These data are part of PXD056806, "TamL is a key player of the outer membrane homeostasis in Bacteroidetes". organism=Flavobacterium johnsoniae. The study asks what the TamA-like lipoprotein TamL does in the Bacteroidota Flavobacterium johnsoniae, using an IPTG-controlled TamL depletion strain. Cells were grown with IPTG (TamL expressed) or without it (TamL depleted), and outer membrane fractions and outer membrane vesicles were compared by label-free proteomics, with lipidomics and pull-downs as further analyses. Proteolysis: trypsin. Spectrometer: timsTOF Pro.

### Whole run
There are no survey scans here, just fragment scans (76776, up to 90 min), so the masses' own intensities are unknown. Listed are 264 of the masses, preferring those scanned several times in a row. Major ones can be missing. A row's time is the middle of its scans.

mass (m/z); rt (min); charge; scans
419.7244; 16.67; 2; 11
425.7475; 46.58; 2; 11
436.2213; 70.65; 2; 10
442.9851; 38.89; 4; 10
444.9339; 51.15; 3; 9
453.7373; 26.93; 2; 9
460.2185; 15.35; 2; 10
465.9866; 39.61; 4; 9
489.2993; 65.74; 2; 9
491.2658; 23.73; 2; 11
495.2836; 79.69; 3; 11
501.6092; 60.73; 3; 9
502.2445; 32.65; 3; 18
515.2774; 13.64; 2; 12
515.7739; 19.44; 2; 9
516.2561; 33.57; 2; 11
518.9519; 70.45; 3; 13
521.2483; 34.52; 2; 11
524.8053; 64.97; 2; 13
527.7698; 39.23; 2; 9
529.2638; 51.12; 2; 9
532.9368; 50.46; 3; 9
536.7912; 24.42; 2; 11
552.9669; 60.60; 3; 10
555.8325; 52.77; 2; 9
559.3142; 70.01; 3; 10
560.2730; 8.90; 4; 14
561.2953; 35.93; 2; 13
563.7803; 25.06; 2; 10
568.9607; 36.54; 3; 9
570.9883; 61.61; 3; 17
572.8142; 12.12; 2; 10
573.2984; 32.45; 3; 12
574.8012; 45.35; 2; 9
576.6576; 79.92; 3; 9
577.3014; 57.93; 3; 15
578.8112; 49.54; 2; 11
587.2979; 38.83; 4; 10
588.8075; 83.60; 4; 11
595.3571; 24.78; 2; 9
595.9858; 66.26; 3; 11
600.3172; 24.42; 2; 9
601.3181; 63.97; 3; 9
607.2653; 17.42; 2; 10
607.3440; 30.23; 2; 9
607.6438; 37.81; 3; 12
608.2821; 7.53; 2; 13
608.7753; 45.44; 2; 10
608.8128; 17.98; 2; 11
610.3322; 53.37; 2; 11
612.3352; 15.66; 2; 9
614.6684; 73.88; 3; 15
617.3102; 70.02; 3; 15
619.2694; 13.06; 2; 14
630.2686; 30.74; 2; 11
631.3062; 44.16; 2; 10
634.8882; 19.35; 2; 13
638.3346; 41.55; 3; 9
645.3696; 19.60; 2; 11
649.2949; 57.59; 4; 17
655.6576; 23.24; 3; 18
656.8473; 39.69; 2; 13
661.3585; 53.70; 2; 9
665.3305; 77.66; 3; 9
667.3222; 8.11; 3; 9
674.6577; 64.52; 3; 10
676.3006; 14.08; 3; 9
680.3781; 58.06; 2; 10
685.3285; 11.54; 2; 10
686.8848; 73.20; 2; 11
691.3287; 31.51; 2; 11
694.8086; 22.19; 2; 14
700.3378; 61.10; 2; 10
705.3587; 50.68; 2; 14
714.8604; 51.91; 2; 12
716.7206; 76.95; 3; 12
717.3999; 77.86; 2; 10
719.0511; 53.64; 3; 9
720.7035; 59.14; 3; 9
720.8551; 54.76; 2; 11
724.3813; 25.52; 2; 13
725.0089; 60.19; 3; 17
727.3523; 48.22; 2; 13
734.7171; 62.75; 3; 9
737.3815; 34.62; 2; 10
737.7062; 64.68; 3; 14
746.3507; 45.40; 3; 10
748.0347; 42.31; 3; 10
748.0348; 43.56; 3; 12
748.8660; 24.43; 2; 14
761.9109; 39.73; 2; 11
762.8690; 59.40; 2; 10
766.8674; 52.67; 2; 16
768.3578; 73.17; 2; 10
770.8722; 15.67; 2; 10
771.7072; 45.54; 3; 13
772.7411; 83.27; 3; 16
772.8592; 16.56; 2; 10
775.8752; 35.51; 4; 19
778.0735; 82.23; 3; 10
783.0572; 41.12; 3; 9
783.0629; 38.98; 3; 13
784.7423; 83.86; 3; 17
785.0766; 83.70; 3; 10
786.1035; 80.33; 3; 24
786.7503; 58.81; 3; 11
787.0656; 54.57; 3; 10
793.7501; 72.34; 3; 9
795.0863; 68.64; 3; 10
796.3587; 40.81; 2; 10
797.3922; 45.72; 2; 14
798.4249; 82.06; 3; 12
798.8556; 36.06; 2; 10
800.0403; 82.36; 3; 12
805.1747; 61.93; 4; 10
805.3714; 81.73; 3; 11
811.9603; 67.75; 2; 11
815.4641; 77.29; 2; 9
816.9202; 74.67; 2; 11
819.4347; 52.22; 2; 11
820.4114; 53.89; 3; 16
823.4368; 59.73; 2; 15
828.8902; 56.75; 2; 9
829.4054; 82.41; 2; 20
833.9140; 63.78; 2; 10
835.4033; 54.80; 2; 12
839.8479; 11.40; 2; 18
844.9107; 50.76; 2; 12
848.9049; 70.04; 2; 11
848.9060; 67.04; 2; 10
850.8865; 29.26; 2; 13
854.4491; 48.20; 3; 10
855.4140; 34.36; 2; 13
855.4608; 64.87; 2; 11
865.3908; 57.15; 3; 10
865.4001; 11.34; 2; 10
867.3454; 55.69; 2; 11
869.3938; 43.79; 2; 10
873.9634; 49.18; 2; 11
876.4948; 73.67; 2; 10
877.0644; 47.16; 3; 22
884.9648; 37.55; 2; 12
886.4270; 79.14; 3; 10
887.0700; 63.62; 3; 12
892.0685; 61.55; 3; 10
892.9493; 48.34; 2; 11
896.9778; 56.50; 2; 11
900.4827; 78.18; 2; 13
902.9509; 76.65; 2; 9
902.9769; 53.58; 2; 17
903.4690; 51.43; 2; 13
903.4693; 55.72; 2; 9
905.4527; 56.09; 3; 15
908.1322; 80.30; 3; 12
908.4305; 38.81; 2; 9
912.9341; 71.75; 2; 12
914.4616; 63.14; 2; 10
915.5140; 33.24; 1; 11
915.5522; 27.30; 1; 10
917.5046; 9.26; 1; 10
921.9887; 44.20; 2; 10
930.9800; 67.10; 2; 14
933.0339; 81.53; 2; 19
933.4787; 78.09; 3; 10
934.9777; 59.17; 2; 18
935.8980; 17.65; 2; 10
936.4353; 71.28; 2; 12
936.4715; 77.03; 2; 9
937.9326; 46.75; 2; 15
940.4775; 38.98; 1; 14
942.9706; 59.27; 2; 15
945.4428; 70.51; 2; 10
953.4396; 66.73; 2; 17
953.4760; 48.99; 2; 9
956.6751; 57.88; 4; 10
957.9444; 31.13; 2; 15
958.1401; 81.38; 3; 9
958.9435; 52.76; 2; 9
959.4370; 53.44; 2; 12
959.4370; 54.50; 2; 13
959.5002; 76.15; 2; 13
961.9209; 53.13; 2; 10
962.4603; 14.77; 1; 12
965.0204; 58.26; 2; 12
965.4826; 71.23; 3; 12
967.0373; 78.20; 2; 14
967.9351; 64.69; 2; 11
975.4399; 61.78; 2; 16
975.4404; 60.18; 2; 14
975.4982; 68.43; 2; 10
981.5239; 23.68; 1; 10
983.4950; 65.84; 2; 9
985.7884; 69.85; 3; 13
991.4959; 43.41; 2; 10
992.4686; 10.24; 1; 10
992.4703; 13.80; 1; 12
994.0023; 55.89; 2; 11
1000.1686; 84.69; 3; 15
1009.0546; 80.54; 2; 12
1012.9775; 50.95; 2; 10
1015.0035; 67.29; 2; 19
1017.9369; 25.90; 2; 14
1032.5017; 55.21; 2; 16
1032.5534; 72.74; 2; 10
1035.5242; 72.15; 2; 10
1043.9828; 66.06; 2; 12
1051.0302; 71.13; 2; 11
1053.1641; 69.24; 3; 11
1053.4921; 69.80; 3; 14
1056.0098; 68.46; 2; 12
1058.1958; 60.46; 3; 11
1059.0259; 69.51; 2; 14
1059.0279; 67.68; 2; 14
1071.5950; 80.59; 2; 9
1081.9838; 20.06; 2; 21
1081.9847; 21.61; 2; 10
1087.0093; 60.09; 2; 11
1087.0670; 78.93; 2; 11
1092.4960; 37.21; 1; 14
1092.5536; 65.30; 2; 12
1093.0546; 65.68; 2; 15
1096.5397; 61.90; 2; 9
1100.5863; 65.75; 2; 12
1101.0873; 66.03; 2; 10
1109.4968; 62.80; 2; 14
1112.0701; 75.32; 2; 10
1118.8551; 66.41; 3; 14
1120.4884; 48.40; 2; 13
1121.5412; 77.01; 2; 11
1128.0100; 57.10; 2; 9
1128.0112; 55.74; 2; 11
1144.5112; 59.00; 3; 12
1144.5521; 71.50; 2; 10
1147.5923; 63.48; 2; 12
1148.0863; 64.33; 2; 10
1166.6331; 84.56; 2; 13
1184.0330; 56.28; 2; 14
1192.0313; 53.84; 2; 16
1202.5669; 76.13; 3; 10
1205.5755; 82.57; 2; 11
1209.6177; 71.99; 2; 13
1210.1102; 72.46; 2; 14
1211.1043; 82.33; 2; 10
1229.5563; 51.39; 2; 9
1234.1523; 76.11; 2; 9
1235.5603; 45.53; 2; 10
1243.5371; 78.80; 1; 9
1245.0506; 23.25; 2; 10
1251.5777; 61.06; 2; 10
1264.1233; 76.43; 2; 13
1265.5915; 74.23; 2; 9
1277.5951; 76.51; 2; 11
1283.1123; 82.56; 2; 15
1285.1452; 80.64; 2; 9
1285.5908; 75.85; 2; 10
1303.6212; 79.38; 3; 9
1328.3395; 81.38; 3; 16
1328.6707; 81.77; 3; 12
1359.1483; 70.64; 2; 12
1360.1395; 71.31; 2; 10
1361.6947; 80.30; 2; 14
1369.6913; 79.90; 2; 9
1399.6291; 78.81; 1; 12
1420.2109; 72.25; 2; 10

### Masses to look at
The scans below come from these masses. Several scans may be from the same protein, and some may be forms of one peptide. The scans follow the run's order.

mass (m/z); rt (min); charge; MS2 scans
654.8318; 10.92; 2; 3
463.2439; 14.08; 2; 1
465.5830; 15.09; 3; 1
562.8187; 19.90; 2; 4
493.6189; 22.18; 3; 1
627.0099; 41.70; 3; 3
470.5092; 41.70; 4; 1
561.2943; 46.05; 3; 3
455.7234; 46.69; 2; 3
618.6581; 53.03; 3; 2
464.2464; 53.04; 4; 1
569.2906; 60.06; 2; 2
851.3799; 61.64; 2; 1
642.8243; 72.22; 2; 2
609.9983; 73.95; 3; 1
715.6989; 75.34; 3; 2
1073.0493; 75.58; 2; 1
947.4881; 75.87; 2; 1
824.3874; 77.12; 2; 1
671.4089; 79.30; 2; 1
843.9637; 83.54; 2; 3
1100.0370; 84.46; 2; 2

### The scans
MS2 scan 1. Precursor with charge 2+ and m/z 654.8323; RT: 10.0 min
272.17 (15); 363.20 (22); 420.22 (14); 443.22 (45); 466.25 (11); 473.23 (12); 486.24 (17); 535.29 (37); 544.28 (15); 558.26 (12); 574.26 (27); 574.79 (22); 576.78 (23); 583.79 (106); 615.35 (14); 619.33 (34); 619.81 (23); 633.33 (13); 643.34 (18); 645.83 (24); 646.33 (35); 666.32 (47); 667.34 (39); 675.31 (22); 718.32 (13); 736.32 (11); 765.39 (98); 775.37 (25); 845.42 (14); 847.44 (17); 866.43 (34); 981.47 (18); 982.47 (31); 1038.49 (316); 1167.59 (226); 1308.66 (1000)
Peak assignments: 363.20 y3 | 535.29 y5 | 666.32 y6 | 765.39 y7 | 866.43 y8 | 981.47 y9 | 1038.49 y10 | 583.79 y11^2 | 619.33 y12^2 | 443.22 b5 | 544.28 b6 | 643.34 b7 | 845.42 b9 | 574.79 y11-H2O^2 | 615.35 a7 | 645.83 parent-H2O^2 | 646.33 parent-NH3^2 | 1308.66 parent
Shortlist:
#1 AAKGDTVMATSTR (prob. 99%)

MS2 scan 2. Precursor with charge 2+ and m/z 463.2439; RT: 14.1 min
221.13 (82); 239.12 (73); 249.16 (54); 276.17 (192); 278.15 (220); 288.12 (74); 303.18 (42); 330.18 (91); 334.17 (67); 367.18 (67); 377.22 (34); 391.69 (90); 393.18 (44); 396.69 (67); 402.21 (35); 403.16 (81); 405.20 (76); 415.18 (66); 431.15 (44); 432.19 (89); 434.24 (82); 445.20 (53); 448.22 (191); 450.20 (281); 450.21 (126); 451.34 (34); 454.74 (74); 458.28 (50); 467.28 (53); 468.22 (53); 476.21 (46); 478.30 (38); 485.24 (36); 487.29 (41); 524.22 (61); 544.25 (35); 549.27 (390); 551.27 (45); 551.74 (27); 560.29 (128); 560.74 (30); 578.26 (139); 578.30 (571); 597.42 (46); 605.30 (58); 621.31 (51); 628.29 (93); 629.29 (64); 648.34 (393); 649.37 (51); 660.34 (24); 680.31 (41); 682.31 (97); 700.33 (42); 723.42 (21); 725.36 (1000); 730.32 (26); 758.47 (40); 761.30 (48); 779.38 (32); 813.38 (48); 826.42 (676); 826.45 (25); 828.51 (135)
Peak assignments: 278.15 y2 | 393.18 y3 | 450.20 y4 | 578.30 y5 | 725.36 y6 | 826.42 y7 | 648.34 b6 | 779.38 b7 | 432.19 y4-H2O | 560.29 y5-H2O | 405.20 y7-NH3^2 | 330.18 b3-H2O | 458.28 b4-H2O | 454.74 parent-NH3^2 | 276.17 internal FK | 377.22 internal TFK | 448.22 internal FKGD
Shortlist:
#1 VTFKGDMK (prob. 99%)

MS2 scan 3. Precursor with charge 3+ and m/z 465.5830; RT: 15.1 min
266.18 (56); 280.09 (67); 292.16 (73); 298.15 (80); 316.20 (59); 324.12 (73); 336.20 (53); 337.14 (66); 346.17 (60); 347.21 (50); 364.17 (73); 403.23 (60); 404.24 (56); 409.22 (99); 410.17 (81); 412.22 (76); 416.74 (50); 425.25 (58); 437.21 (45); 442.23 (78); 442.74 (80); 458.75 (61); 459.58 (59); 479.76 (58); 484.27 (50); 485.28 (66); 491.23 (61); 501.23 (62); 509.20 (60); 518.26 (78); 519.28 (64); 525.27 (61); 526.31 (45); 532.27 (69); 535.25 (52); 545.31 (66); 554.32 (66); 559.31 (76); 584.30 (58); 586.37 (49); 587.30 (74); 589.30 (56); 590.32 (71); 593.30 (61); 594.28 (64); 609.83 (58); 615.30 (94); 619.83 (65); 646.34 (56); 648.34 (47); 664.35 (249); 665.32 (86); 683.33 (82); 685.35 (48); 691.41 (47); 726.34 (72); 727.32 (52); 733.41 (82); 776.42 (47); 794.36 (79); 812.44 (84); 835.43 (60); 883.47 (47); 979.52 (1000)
Peak assignments: 403.23 y4 | 518.26 y5 | 615.30 y6 | 979.52 y10 | 554.32 y11^2 | 584.30 b6 | 532.27 b11^2 | 589.30 b12^2 | 501.23 y5-NH3 | 545.31 y11-H2O^2 | 609.83 y12-H2O^2 | 459.58 parent-H2O^3
Shortlist:
#1 SAEKPALT[-18.0106]PDANAK (prob. 85%)

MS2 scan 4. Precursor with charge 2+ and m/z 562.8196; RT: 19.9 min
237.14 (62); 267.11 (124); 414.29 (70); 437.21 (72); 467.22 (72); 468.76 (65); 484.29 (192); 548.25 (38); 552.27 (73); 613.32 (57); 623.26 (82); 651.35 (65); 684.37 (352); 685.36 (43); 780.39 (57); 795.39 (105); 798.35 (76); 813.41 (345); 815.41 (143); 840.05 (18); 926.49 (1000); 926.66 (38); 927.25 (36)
Peak assignments: 484.29 y4 | 613.32 y5 | 684.37 y6 | 813.41 y7 | 926.49 y8 | 795.39 y7-H2O | 237.14 internal HV | 267.11 internal EH | 437.21 internal AEHV
Shortlist:
#1 VVIEAEHVTK (prob. 99%)

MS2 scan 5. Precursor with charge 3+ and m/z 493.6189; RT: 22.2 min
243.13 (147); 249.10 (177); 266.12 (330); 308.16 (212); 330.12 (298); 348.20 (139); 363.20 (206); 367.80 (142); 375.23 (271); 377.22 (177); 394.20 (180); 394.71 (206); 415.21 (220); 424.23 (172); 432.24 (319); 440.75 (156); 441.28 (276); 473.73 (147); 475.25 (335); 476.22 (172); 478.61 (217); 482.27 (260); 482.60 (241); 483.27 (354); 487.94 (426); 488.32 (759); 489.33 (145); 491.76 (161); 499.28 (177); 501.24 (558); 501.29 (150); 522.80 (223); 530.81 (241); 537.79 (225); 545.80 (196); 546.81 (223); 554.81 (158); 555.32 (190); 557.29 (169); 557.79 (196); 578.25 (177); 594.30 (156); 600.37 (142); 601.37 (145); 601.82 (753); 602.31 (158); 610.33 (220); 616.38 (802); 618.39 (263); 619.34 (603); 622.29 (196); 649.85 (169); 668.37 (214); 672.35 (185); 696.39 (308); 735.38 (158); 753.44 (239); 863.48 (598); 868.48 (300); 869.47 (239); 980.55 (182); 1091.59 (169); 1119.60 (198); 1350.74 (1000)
Peak assignments: 375.23 y3 | 488.32 y4 | 616.38 y5 | 753.44 y6 | 377.22 y6^2 | 980.55 y8 | 554.81 y9^2 | 619.34 y10^2 | 1350.74 y11 | 499.28 b4 | 863.48 b7 | 432.24 b7^2 | 482.27 y8-NH3^2 | 1091.59 y9-NH3 | 545.80 y9-H2O^2 | 610.33 y10-H2O^2 | 487.94 parent-NH3^3
Shortlist:
#1 KLEQINHQLVTR (prob. 99%)

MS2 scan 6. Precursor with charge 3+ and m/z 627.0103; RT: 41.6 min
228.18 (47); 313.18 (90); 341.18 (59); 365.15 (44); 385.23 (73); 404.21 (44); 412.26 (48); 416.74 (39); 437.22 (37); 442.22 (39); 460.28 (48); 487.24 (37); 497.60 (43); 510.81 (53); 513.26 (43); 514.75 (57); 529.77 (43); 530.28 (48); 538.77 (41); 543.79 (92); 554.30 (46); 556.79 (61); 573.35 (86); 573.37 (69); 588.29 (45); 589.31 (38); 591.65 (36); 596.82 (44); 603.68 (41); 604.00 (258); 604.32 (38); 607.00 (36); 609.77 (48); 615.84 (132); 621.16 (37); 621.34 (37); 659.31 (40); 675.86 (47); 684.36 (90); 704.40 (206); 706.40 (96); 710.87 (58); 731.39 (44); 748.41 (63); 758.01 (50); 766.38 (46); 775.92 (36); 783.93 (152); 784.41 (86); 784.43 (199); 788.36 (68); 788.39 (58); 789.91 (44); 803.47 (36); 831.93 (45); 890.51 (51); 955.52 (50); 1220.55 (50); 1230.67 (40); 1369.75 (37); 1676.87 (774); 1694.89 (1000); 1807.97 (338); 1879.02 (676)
Peak assignments: 460.28 y4 | 573.37 y5 | 704.40 y6 | 803.47 y7 | 890.51 y8 | 1230.67 y11 | 615.84 y11^2 | 684.36 y12^2 | 748.41 y13^2 | 783.93 y14^2 | 1694.89 y15 | 1807.97 y16 | 313.18 b3 | 538.77 b10^2 | 675.86 y12-NH3^2 | 1676.87 y15-H2O | 529.77 b10-H2O^2 | 621.34 parent-NH3^3 | 1879.02 parent | 341.18 internal PDK | 530.28 b10-H2O^2 isotope | 784.43 y14^2 isotope
Shortlist:
#1 ALQAQHPDKSVMLIAEK (prob. 99%)

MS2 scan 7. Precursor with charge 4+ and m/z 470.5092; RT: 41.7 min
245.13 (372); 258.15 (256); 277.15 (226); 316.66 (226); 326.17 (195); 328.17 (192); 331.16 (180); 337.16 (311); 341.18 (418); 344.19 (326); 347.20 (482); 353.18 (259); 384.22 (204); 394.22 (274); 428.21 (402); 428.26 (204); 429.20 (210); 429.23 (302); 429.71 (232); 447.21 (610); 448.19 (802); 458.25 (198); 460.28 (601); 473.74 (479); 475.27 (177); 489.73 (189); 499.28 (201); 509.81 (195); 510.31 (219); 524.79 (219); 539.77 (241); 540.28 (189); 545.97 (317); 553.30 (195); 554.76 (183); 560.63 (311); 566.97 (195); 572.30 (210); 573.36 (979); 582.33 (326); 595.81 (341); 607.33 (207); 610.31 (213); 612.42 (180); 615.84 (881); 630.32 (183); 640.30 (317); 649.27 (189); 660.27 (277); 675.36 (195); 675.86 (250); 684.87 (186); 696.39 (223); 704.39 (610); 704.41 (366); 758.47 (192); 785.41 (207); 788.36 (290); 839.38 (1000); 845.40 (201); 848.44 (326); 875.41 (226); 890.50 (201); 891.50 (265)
The same neutral mass as scan 6, in a different charge state and at about the same time. The peaks in common include that scan's y4, y5, y6, y8 and y11^2.
Peak assignments: 347.20 y3 | 460.28 y4 | 573.36 y5 | 704.41 y6 | 890.50 y8 | 509.81 y9^2 | 615.84 y11^2 | 499.28 y13^3 | 384.22 b4 | 258.15 y2-H2O | 344.19 y6-NH3^2 | 607.33 y11-NH3^2 | 675.36 y12-H2O^2 | 675.86 y12-NH3^2 | 316.66 b6-NH3^2 | 331.16 internal DKS | 337.16 internal AQH | 341.18 internal PDK | 510.31 y9^2 isotope
Shortlist:
#1 ALQAQHPDKSVMLIAEK (prob. 99%)

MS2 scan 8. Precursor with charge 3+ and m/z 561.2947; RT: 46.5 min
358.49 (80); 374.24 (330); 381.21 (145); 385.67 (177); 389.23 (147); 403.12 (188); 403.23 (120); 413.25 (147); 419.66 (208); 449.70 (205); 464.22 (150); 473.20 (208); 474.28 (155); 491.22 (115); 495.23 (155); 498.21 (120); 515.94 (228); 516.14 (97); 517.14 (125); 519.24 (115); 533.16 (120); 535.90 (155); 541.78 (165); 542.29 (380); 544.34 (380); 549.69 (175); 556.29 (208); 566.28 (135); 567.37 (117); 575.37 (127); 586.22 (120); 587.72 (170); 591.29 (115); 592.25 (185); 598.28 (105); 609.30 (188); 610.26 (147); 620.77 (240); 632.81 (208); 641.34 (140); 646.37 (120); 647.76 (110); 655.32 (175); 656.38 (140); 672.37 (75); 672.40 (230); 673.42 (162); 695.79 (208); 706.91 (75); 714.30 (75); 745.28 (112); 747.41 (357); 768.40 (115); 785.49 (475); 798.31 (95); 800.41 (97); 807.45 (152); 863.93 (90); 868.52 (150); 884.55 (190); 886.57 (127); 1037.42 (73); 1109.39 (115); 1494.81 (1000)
Peak assignments: 374.24 y3 | 544.34 y5 | 672.40 y6 | 785.49 y7 | 884.55 y8 | 747.41 y13^2 | 542.29 y14^3 | 533.16 b5 | 798.31 b7 | 598.28 b11^2 | 768.40 b14^2 | 516.14 b5-NH3 | 495.23 internal NDKH
Shortlist:
#1 GMDNDKHVLQGLINK (prob. 99%)

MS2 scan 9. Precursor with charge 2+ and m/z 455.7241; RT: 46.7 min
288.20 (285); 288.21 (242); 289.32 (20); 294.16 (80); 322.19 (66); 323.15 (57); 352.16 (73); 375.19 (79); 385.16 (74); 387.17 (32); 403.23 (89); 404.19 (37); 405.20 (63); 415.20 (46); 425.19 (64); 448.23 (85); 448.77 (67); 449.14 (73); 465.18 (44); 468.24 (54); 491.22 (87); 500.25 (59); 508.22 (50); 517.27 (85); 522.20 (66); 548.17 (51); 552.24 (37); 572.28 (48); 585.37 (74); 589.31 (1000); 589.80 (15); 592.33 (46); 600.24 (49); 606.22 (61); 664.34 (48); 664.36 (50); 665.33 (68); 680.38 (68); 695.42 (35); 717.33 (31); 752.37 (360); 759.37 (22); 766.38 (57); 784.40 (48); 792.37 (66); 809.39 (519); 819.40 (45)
Peak assignments: 288.21 y2 | 403.23 y3 | 589.31 y4 | 752.37 y5 | 809.39 y6 | 405.20 y6^2 | 508.22 b4 | 572.28 y4-NH3 | 792.37 y6-NH3 | 415.20 internal WDI | 465.18 internal YWD | 522.20 internal GYWD
Shortlist:
#1 TGYWDIR (prob. 99%)

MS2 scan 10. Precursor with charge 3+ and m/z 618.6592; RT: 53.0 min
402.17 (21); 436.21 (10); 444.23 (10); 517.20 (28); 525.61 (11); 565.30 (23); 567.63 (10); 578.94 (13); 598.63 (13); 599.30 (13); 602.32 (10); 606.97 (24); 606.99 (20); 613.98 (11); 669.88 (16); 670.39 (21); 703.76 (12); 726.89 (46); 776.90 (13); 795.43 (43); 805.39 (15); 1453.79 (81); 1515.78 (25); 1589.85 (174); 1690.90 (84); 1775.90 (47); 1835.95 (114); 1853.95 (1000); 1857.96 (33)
Peak assignments: 726.89 y13^2 | 1589.85 y14 | 795.43 y14^2 | 1690.90 y15 | 517.20 b4 | 444.23 b7^2 | 1853.95 parent
Shortlist:
#1 YTHDTIRPLSFYGGVK (prob. 90%)

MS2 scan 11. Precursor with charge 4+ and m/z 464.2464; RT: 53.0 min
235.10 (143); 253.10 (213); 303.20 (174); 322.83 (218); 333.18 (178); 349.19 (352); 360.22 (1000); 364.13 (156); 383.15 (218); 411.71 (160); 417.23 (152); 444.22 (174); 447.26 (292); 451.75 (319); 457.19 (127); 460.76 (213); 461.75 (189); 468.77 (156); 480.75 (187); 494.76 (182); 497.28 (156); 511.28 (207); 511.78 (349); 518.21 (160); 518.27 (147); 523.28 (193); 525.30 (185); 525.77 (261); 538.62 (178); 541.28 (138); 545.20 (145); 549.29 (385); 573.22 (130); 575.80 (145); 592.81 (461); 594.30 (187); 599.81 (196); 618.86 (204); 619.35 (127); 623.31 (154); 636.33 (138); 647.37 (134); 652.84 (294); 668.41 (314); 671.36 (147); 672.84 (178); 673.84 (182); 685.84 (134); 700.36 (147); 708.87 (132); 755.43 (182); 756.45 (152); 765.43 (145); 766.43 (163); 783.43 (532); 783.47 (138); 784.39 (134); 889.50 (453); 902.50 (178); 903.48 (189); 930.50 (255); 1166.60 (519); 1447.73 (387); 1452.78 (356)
Peak assignments: 303.20 y3 | 360.22 y4 | 523.28 y5 | 618.86 y11^2 | 1452.78 y13 | 444.22 b7^2 | 549.29 b9^2 | 592.81 b10^2 | 1166.60 b10-H2O
Shortlist:
#1 YTHDTIRPLSFYGGVK (prob. 99%)

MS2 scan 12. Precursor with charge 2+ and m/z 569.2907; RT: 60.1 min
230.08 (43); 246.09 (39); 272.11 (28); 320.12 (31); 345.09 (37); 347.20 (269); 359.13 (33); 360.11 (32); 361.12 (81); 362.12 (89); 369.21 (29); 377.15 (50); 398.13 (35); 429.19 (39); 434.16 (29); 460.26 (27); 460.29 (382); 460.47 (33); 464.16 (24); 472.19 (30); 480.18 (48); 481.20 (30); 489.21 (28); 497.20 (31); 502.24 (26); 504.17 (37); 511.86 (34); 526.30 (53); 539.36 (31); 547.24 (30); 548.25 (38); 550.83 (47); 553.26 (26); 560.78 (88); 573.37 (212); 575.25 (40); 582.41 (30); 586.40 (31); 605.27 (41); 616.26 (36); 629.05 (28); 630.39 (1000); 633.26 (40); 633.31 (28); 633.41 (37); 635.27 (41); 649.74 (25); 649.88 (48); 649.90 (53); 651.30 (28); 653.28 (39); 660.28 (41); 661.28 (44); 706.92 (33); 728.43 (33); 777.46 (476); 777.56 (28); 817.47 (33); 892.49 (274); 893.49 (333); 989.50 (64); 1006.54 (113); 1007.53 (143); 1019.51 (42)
Peak assignments: 460.29 y4 | 573.37 y5 | 630.39 y6 | 777.46 y7 | 892.49 y8 | 1006.54 y9 | 246.09 b2 | 361.12 b3 | 989.50 y9-NH3 | 660.28 b6-H2O | 560.78 parent-NH3^2 | 230.08 internal ND | 320.12 internal DFG | 377.15 internal NDF | 1007.53 y9 isotope
Shortlist:
#1 MNDFGLITAR (prob. 99%)

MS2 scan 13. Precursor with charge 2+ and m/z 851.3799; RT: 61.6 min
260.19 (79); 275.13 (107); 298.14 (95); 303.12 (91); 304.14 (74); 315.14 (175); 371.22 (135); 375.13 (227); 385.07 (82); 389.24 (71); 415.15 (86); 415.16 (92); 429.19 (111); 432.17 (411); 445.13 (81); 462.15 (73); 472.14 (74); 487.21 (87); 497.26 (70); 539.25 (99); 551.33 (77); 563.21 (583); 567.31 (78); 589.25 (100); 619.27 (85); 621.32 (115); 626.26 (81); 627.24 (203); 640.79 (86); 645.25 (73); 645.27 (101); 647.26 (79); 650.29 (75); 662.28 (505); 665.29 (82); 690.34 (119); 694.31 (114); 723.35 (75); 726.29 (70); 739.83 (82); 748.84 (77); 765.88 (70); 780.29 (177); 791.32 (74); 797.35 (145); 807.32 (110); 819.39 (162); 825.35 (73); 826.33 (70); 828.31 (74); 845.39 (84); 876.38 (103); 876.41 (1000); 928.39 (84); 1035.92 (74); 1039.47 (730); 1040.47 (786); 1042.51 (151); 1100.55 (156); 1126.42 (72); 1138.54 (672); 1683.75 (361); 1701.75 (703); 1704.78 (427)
Peak assignments: none
Shortlist: no reliable match
Several fragments fit a peptide of similar m/z: TSNEMVYGEDWEIK [z=2] - 389.24 y3 | 432.17 b4 | 563.21 b5 | 662.28 b6 | 690.34 y5 | 819.39 y6 | 825.35 b7 | 876.41 y7 | 1039.47 y8 | 1138.54 y9

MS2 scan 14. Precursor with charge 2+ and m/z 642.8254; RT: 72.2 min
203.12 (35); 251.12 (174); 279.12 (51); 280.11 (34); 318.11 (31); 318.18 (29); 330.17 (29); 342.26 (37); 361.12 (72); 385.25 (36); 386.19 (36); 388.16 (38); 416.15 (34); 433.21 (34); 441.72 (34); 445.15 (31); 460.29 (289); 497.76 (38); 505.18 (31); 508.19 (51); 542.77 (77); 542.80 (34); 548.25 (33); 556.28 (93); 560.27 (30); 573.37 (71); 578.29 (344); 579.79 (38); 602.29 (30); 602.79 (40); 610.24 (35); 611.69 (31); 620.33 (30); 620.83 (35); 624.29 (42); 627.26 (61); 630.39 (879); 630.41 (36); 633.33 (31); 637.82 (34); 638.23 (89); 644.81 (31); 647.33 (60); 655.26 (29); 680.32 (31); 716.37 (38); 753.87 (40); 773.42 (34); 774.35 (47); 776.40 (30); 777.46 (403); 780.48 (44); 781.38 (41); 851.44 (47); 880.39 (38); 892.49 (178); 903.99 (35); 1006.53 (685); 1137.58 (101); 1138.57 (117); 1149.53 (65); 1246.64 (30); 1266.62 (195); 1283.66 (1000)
Against scan 12, the neutral mass is about 147.07 Da heavier. The peaks in common include scan 12's y4, y5, y6, y7, y8 and y9. Moved by the same mass: scan 12's b3 to 508.19 (b4 here).
Peak assignments: 460.29 y4 | 573.37 y5 | 630.39 y6 | 777.46 y7 | 892.49 y8 | 1006.53 y9 | 1137.58 y10 | 279.12 b2 | 508.19 b4 | 655.26 b5 | 330.17 y3-NH3 | 638.23 b5-NH3 | 251.12 a2 | 627.26 a5 | 361.12 internal MND | 433.21 internal DFGL | 1138.57 y10 isotope
Shortlist:
#1 FMNDFGLITAR (prob. 99%)

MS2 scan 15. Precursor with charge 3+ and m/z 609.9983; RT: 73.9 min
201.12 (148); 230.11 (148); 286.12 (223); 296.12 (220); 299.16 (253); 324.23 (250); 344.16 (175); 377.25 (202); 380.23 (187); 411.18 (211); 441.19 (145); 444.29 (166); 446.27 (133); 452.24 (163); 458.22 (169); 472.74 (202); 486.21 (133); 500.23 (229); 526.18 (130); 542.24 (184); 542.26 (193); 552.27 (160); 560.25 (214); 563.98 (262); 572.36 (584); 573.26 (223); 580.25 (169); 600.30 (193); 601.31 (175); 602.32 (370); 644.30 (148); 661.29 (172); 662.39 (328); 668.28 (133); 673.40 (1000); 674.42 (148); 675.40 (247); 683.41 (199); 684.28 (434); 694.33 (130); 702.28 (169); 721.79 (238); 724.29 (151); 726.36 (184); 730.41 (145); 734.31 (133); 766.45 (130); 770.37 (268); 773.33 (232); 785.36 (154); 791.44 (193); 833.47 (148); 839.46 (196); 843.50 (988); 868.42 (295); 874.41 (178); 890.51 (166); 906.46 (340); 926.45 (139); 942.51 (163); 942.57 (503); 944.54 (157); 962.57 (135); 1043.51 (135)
Peak assignments: 444.29 y4 | 572.36 y5 | 673.40 y6 | 843.50 y8 | 942.57 y9 | 702.28 b6 | 441.19 b4-H2O | 684.28 b6-H2O | 868.42 b8-H2O | 486.21 internal EDQL
Shortlist:
#1 LSEEDQLAVGITQGLVR (prob. 90%)

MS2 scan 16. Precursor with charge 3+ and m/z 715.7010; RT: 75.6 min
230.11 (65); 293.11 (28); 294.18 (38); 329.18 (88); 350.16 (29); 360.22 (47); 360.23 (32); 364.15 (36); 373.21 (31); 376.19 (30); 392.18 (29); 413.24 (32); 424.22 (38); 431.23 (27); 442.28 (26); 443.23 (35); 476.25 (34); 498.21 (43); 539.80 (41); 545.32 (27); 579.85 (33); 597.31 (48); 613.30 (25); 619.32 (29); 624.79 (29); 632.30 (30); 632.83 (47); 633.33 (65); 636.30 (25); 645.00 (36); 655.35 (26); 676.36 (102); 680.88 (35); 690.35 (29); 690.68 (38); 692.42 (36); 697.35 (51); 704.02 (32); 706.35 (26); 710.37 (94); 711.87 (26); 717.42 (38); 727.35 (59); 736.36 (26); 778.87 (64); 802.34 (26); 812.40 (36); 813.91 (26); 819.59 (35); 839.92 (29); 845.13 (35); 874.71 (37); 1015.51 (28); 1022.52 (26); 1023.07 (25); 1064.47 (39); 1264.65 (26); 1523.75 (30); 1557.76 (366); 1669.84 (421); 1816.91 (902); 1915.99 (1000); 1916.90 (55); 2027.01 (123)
Peak assignments: 294.18 y2 | 539.80 y9^2 | 597.31 y10^2 | 1264.65 y11 | 632.83 y11^2 | 697.35 y12^2 | 778.87 y13^2 | 1669.84 y14 | 1816.91 y15 | 1915.99 y16 | 1022.52 y17^2 | 230.11 b2 | 329.18 b3 | 476.25 b4 | 2027.01 y17-NH3 | 293.11 internal YE | 360.23 internal VFL | 364.15 internal YEA | 424.22 internal FLY | 633.33 y11^2 isotope
Shortlist:
#1 TQVFLYEADTDRLVEAFK (prob. 99%)

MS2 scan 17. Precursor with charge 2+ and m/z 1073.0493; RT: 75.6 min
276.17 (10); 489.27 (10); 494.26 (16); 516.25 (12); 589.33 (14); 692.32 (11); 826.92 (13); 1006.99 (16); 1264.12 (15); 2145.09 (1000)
Peak assignments: 494.26 y4 | 589.33 b5 | 276.17 y2-H2O | 826.92 y14-NH3^2 | 2145.09 parent
Shortlist:
#1 TQVFLYEADTDRLVEAFK (prob. 60%)

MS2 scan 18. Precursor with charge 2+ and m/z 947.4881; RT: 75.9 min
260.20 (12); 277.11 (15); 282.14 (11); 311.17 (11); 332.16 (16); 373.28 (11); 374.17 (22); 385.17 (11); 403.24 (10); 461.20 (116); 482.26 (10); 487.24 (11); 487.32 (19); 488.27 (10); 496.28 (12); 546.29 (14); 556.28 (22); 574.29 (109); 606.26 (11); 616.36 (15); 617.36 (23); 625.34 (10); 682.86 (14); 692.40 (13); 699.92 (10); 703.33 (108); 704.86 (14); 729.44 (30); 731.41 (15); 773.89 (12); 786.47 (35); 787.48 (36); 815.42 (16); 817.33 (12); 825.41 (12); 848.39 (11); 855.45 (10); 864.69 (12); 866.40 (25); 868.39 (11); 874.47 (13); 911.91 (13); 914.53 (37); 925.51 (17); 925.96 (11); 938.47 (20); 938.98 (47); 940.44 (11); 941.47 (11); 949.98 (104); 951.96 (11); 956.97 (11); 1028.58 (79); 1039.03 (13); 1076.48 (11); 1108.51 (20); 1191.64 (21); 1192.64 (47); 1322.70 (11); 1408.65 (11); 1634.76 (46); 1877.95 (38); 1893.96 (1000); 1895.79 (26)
Peak assignments: 260.20 y2 | 373.28 y3 | 487.32 y4 | 616.36 y5 | 729.44 y6 | 786.47 y7 | 914.53 y8 | 1028.58 y9 | 1191.64 y10 | 855.45 y14^2 | 332.16 b3 | 461.20 b4 | 574.29 b5 | 703.33 b6 | 866.40 b7 | 1108.51 b9 | 1634.76 b14 | 556.28 b5-H2O | 848.39 b7-H2O | 938.47 parent-H2O^2 | 938.98 parent-NH3^2 | 1893.96 parent | 374.17 internal PFE | 787.48 y7 isotope
Shortlist:
#1 SPFEIEYNQGLENIIK (prob. 99%)

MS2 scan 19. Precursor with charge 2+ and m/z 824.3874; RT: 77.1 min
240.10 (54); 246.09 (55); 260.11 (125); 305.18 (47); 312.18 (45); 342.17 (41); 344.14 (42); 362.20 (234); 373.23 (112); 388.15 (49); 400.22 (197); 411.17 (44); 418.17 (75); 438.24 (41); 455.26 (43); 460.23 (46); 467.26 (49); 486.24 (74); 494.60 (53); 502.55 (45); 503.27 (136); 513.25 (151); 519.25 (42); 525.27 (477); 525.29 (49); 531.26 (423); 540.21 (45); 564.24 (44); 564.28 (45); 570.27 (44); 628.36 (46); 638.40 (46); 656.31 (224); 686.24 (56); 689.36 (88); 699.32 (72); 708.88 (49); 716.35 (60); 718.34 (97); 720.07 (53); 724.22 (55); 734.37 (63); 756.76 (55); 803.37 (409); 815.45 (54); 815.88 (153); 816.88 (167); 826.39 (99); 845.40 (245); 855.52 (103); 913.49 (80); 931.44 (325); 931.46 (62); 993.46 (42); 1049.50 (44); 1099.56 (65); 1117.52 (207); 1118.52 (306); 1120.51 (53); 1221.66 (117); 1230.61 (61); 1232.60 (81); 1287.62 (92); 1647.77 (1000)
Peak assignments: 305.18 y3 | 362.20 y4 | 525.27 y5 | 656.31 y6 | 803.37 y7 | 931.44 y8 | 1117.52 y9 | 1230.61 y10 | 1287.62 y11 | 260.11 b3 | 418.17 b5 | 531.26 b6 | 845.40 b8 | 513.25 b6-H2O | 699.32 b7-H2O | 503.27 a6 | 815.88 parent-NH3^2 | 1647.77 parent
Shortlist:
#1 MGATGLWQFMYGTGK (prob. 99%)

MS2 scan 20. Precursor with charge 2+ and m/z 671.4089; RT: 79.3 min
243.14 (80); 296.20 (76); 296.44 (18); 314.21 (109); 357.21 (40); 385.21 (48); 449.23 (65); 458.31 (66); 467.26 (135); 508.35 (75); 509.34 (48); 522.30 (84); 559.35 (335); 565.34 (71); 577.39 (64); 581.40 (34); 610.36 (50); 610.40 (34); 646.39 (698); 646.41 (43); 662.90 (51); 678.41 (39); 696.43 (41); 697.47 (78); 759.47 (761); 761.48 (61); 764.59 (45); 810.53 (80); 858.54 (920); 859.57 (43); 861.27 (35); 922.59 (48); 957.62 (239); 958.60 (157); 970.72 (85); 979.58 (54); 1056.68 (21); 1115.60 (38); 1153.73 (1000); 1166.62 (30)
Peak assignments: 458.31 y4 | 559.35 y5 | 646.39 y6 | 759.47 y7 | 858.54 y8 | 957.62 y9 | 1056.68 y10 | 1153.73 y11 | 385.21 b4 | 696.43 b7 | 565.34 b6-H2O | 678.41 b7-H2O | 979.58 b10-H2O | 357.21 a4 | 662.90 parent-NH3^2 | 296.20 internal PVV | 508.35 internal PVVVL
Shortlist:
#1 STPVVVLSTILGR (prob. 99%)

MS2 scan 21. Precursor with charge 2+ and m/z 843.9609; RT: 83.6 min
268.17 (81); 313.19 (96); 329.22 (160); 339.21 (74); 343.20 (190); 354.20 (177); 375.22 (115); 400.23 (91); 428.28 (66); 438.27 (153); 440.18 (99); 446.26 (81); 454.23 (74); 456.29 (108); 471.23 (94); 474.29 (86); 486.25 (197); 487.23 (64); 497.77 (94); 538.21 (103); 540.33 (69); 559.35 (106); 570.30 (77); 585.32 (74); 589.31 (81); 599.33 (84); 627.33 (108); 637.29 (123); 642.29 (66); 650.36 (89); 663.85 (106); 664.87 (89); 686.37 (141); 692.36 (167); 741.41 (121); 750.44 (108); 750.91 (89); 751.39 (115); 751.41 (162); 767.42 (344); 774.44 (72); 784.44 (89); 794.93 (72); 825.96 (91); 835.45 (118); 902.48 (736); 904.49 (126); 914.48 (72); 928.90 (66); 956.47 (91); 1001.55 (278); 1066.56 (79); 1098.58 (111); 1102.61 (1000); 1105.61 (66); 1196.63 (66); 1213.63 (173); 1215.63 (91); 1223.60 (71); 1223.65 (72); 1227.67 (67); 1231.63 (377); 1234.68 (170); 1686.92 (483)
Peak assignments: 375.22 y3 | 446.26 y4 | 559.35 y5 | 902.48 y8 | 1001.55 y9 | 1102.61 y10 | 1231.63 y11 | 750.91 y14^2 | 343.20 b4 | 456.29 b5 | 585.32 b6 | 686.37 b7 | 914.48 b9 | 1213.63 y11-H2O | 663.85 y12-H2O^2 | 692.36 y13-H2O^2 | 268.17 b3-H2O | 438.27 b5-H2O | 767.42 b8-H2O | 1223.65 b12-H2O | 428.28 a5 | 835.45 parent-NH3^2 | 1686.92 parent | 751.41 y14^2 isotope
Shortlist:
#1 VSVGLETVEDVIADLK (prob. 99%)

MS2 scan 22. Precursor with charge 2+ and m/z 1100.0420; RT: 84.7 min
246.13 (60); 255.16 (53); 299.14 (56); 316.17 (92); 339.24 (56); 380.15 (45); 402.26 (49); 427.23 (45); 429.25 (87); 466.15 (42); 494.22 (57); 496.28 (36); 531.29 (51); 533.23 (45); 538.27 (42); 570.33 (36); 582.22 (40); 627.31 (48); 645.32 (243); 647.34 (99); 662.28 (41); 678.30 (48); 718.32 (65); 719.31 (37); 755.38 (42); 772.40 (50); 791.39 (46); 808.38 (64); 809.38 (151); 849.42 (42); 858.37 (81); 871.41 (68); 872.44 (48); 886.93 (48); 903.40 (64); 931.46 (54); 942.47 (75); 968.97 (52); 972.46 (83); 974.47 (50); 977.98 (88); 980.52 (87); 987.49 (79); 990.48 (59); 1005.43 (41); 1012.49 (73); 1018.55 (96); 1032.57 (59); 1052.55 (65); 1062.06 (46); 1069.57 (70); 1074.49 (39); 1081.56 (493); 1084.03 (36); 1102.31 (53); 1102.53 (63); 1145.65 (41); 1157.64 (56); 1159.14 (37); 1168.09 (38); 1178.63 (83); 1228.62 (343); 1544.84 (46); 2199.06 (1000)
Peak assignments: 871.41 y7 | 1081.56 y9 | 1228.62 y10 | 942.47 y15^2 | 977.98 y16^2 | 316.17 b3 | 429.25 b4 | 645.32 b6 | 808.38 b7 | 968.97 y16-H2O^2 | 627.31 b6-H2O | 2199.06 parent
Shortlist:
#1 LMALSEYYFPIFEETFAK (prob. 90%)

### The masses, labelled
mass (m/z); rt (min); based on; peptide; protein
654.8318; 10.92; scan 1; AAKGDTVMATSTR; Aconitase (A0A1M5U7Q9)
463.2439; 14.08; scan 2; VTFKGDMK; Aconitase (A0A1M5U7Q9)
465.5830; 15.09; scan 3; SAEKPALT[-18.0106]PDANAK; Aconitase (A0A1M5U7Q9)
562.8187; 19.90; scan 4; VVIEAEHVTK; Probable ATP-binding protein YbiT (A5FIR9)
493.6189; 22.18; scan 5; KLEQINHQLVTR; Probable ATP-binding protein YbiT (A5FIR9)
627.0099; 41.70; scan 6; ALQAQHPDKSVMLIAEK; Aconitase (A0A1M5U7Q9)
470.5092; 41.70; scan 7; ALQAQHPDKSVMLIAEK; Aconitase (A0A1M5U7Q9)
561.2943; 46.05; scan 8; GMDNDKHVLQGLINK; Aconitase (A0A1M5U7Q9)
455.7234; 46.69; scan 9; TGYWDIR; Membrane-bound lytic murein transglycosylase D (A0A1M5RI78)
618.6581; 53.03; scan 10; YTHDTIRPLSFYGGVK; Aconitase (A0A1M5U7Q9)
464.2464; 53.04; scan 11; YTHDTIRPLSFYGGVK; Aconitase (A0A1M5U7Q9)
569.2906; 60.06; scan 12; MNDFGLITAR; Aconitase (A0A1M5U7Q9)
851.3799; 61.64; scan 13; not assigned; -
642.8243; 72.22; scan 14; FMNDFGLITAR; Aconitase (A0A1M5U7Q9)
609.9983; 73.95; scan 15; LSEEDQLAVGITQGLVR; metZ
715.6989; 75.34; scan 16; TQVFLYEADTDRLVEAFK; Aconitase (A0A1M5U7Q9)
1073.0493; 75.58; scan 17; TQVFLYEADTDRLVEAFK (uncertain); Aconitase (A0A1M5U7Q9), if the peptide is right
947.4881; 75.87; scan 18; SPFEIEYNQGLENIIK; Membrane-bound lytic murein transglycosylase D (A0A1M5RI78)
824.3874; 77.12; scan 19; MGATGLWQFMYGTGK; Membrane-bound lytic murein transglycosylase D (A0A1M5RI78)
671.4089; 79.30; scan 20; STPVVVLSTILGR; Aconitase (A0A1M5U7Q9)
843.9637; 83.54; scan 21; VSVGLETVEDVIADLK; metZ
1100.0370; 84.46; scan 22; LMALSEYYFPIFEETFAK; Membrane-bound lytic murein transglycosylase D (A0A1M5RI78)

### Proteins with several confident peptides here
- Scans 1, 2, 3, 6, 7, 8, 10, 11, 12, 14, 16 and 20: 10 peptides of Aconitase (SAMN05444388_11335, A0A1M5U7Q9). These scans cover residues 126-143, 219-235, 492-502, 571-578, 663-677, 687-700, 731-746, 850-862 and 883-895 of its 923 residues. Scan 17 may belong here too.
- Scans 4 and 5: 2 peptides of Probable ATP-binding protein YbiT (Fjoh_1860, A5FIR9). These scans cover residues 98-109 and 326-335 of its 637 residues.
- Scans 9, 18, 19 and 22: 4 peptides of Membrane-bound lytic murein transglycosylase D (SAMN05444388_108155, A0A1M5RI78). These scans cover residues 105-120, 133-150, 175-189 and 251-257 of its 610 residues.
- Scans 15 and 21: 2 peptides of O-succinylhomoserine sulfhydrylase (metZ, A5FJU8). These scans cover residues 354-386 of its 390 residues.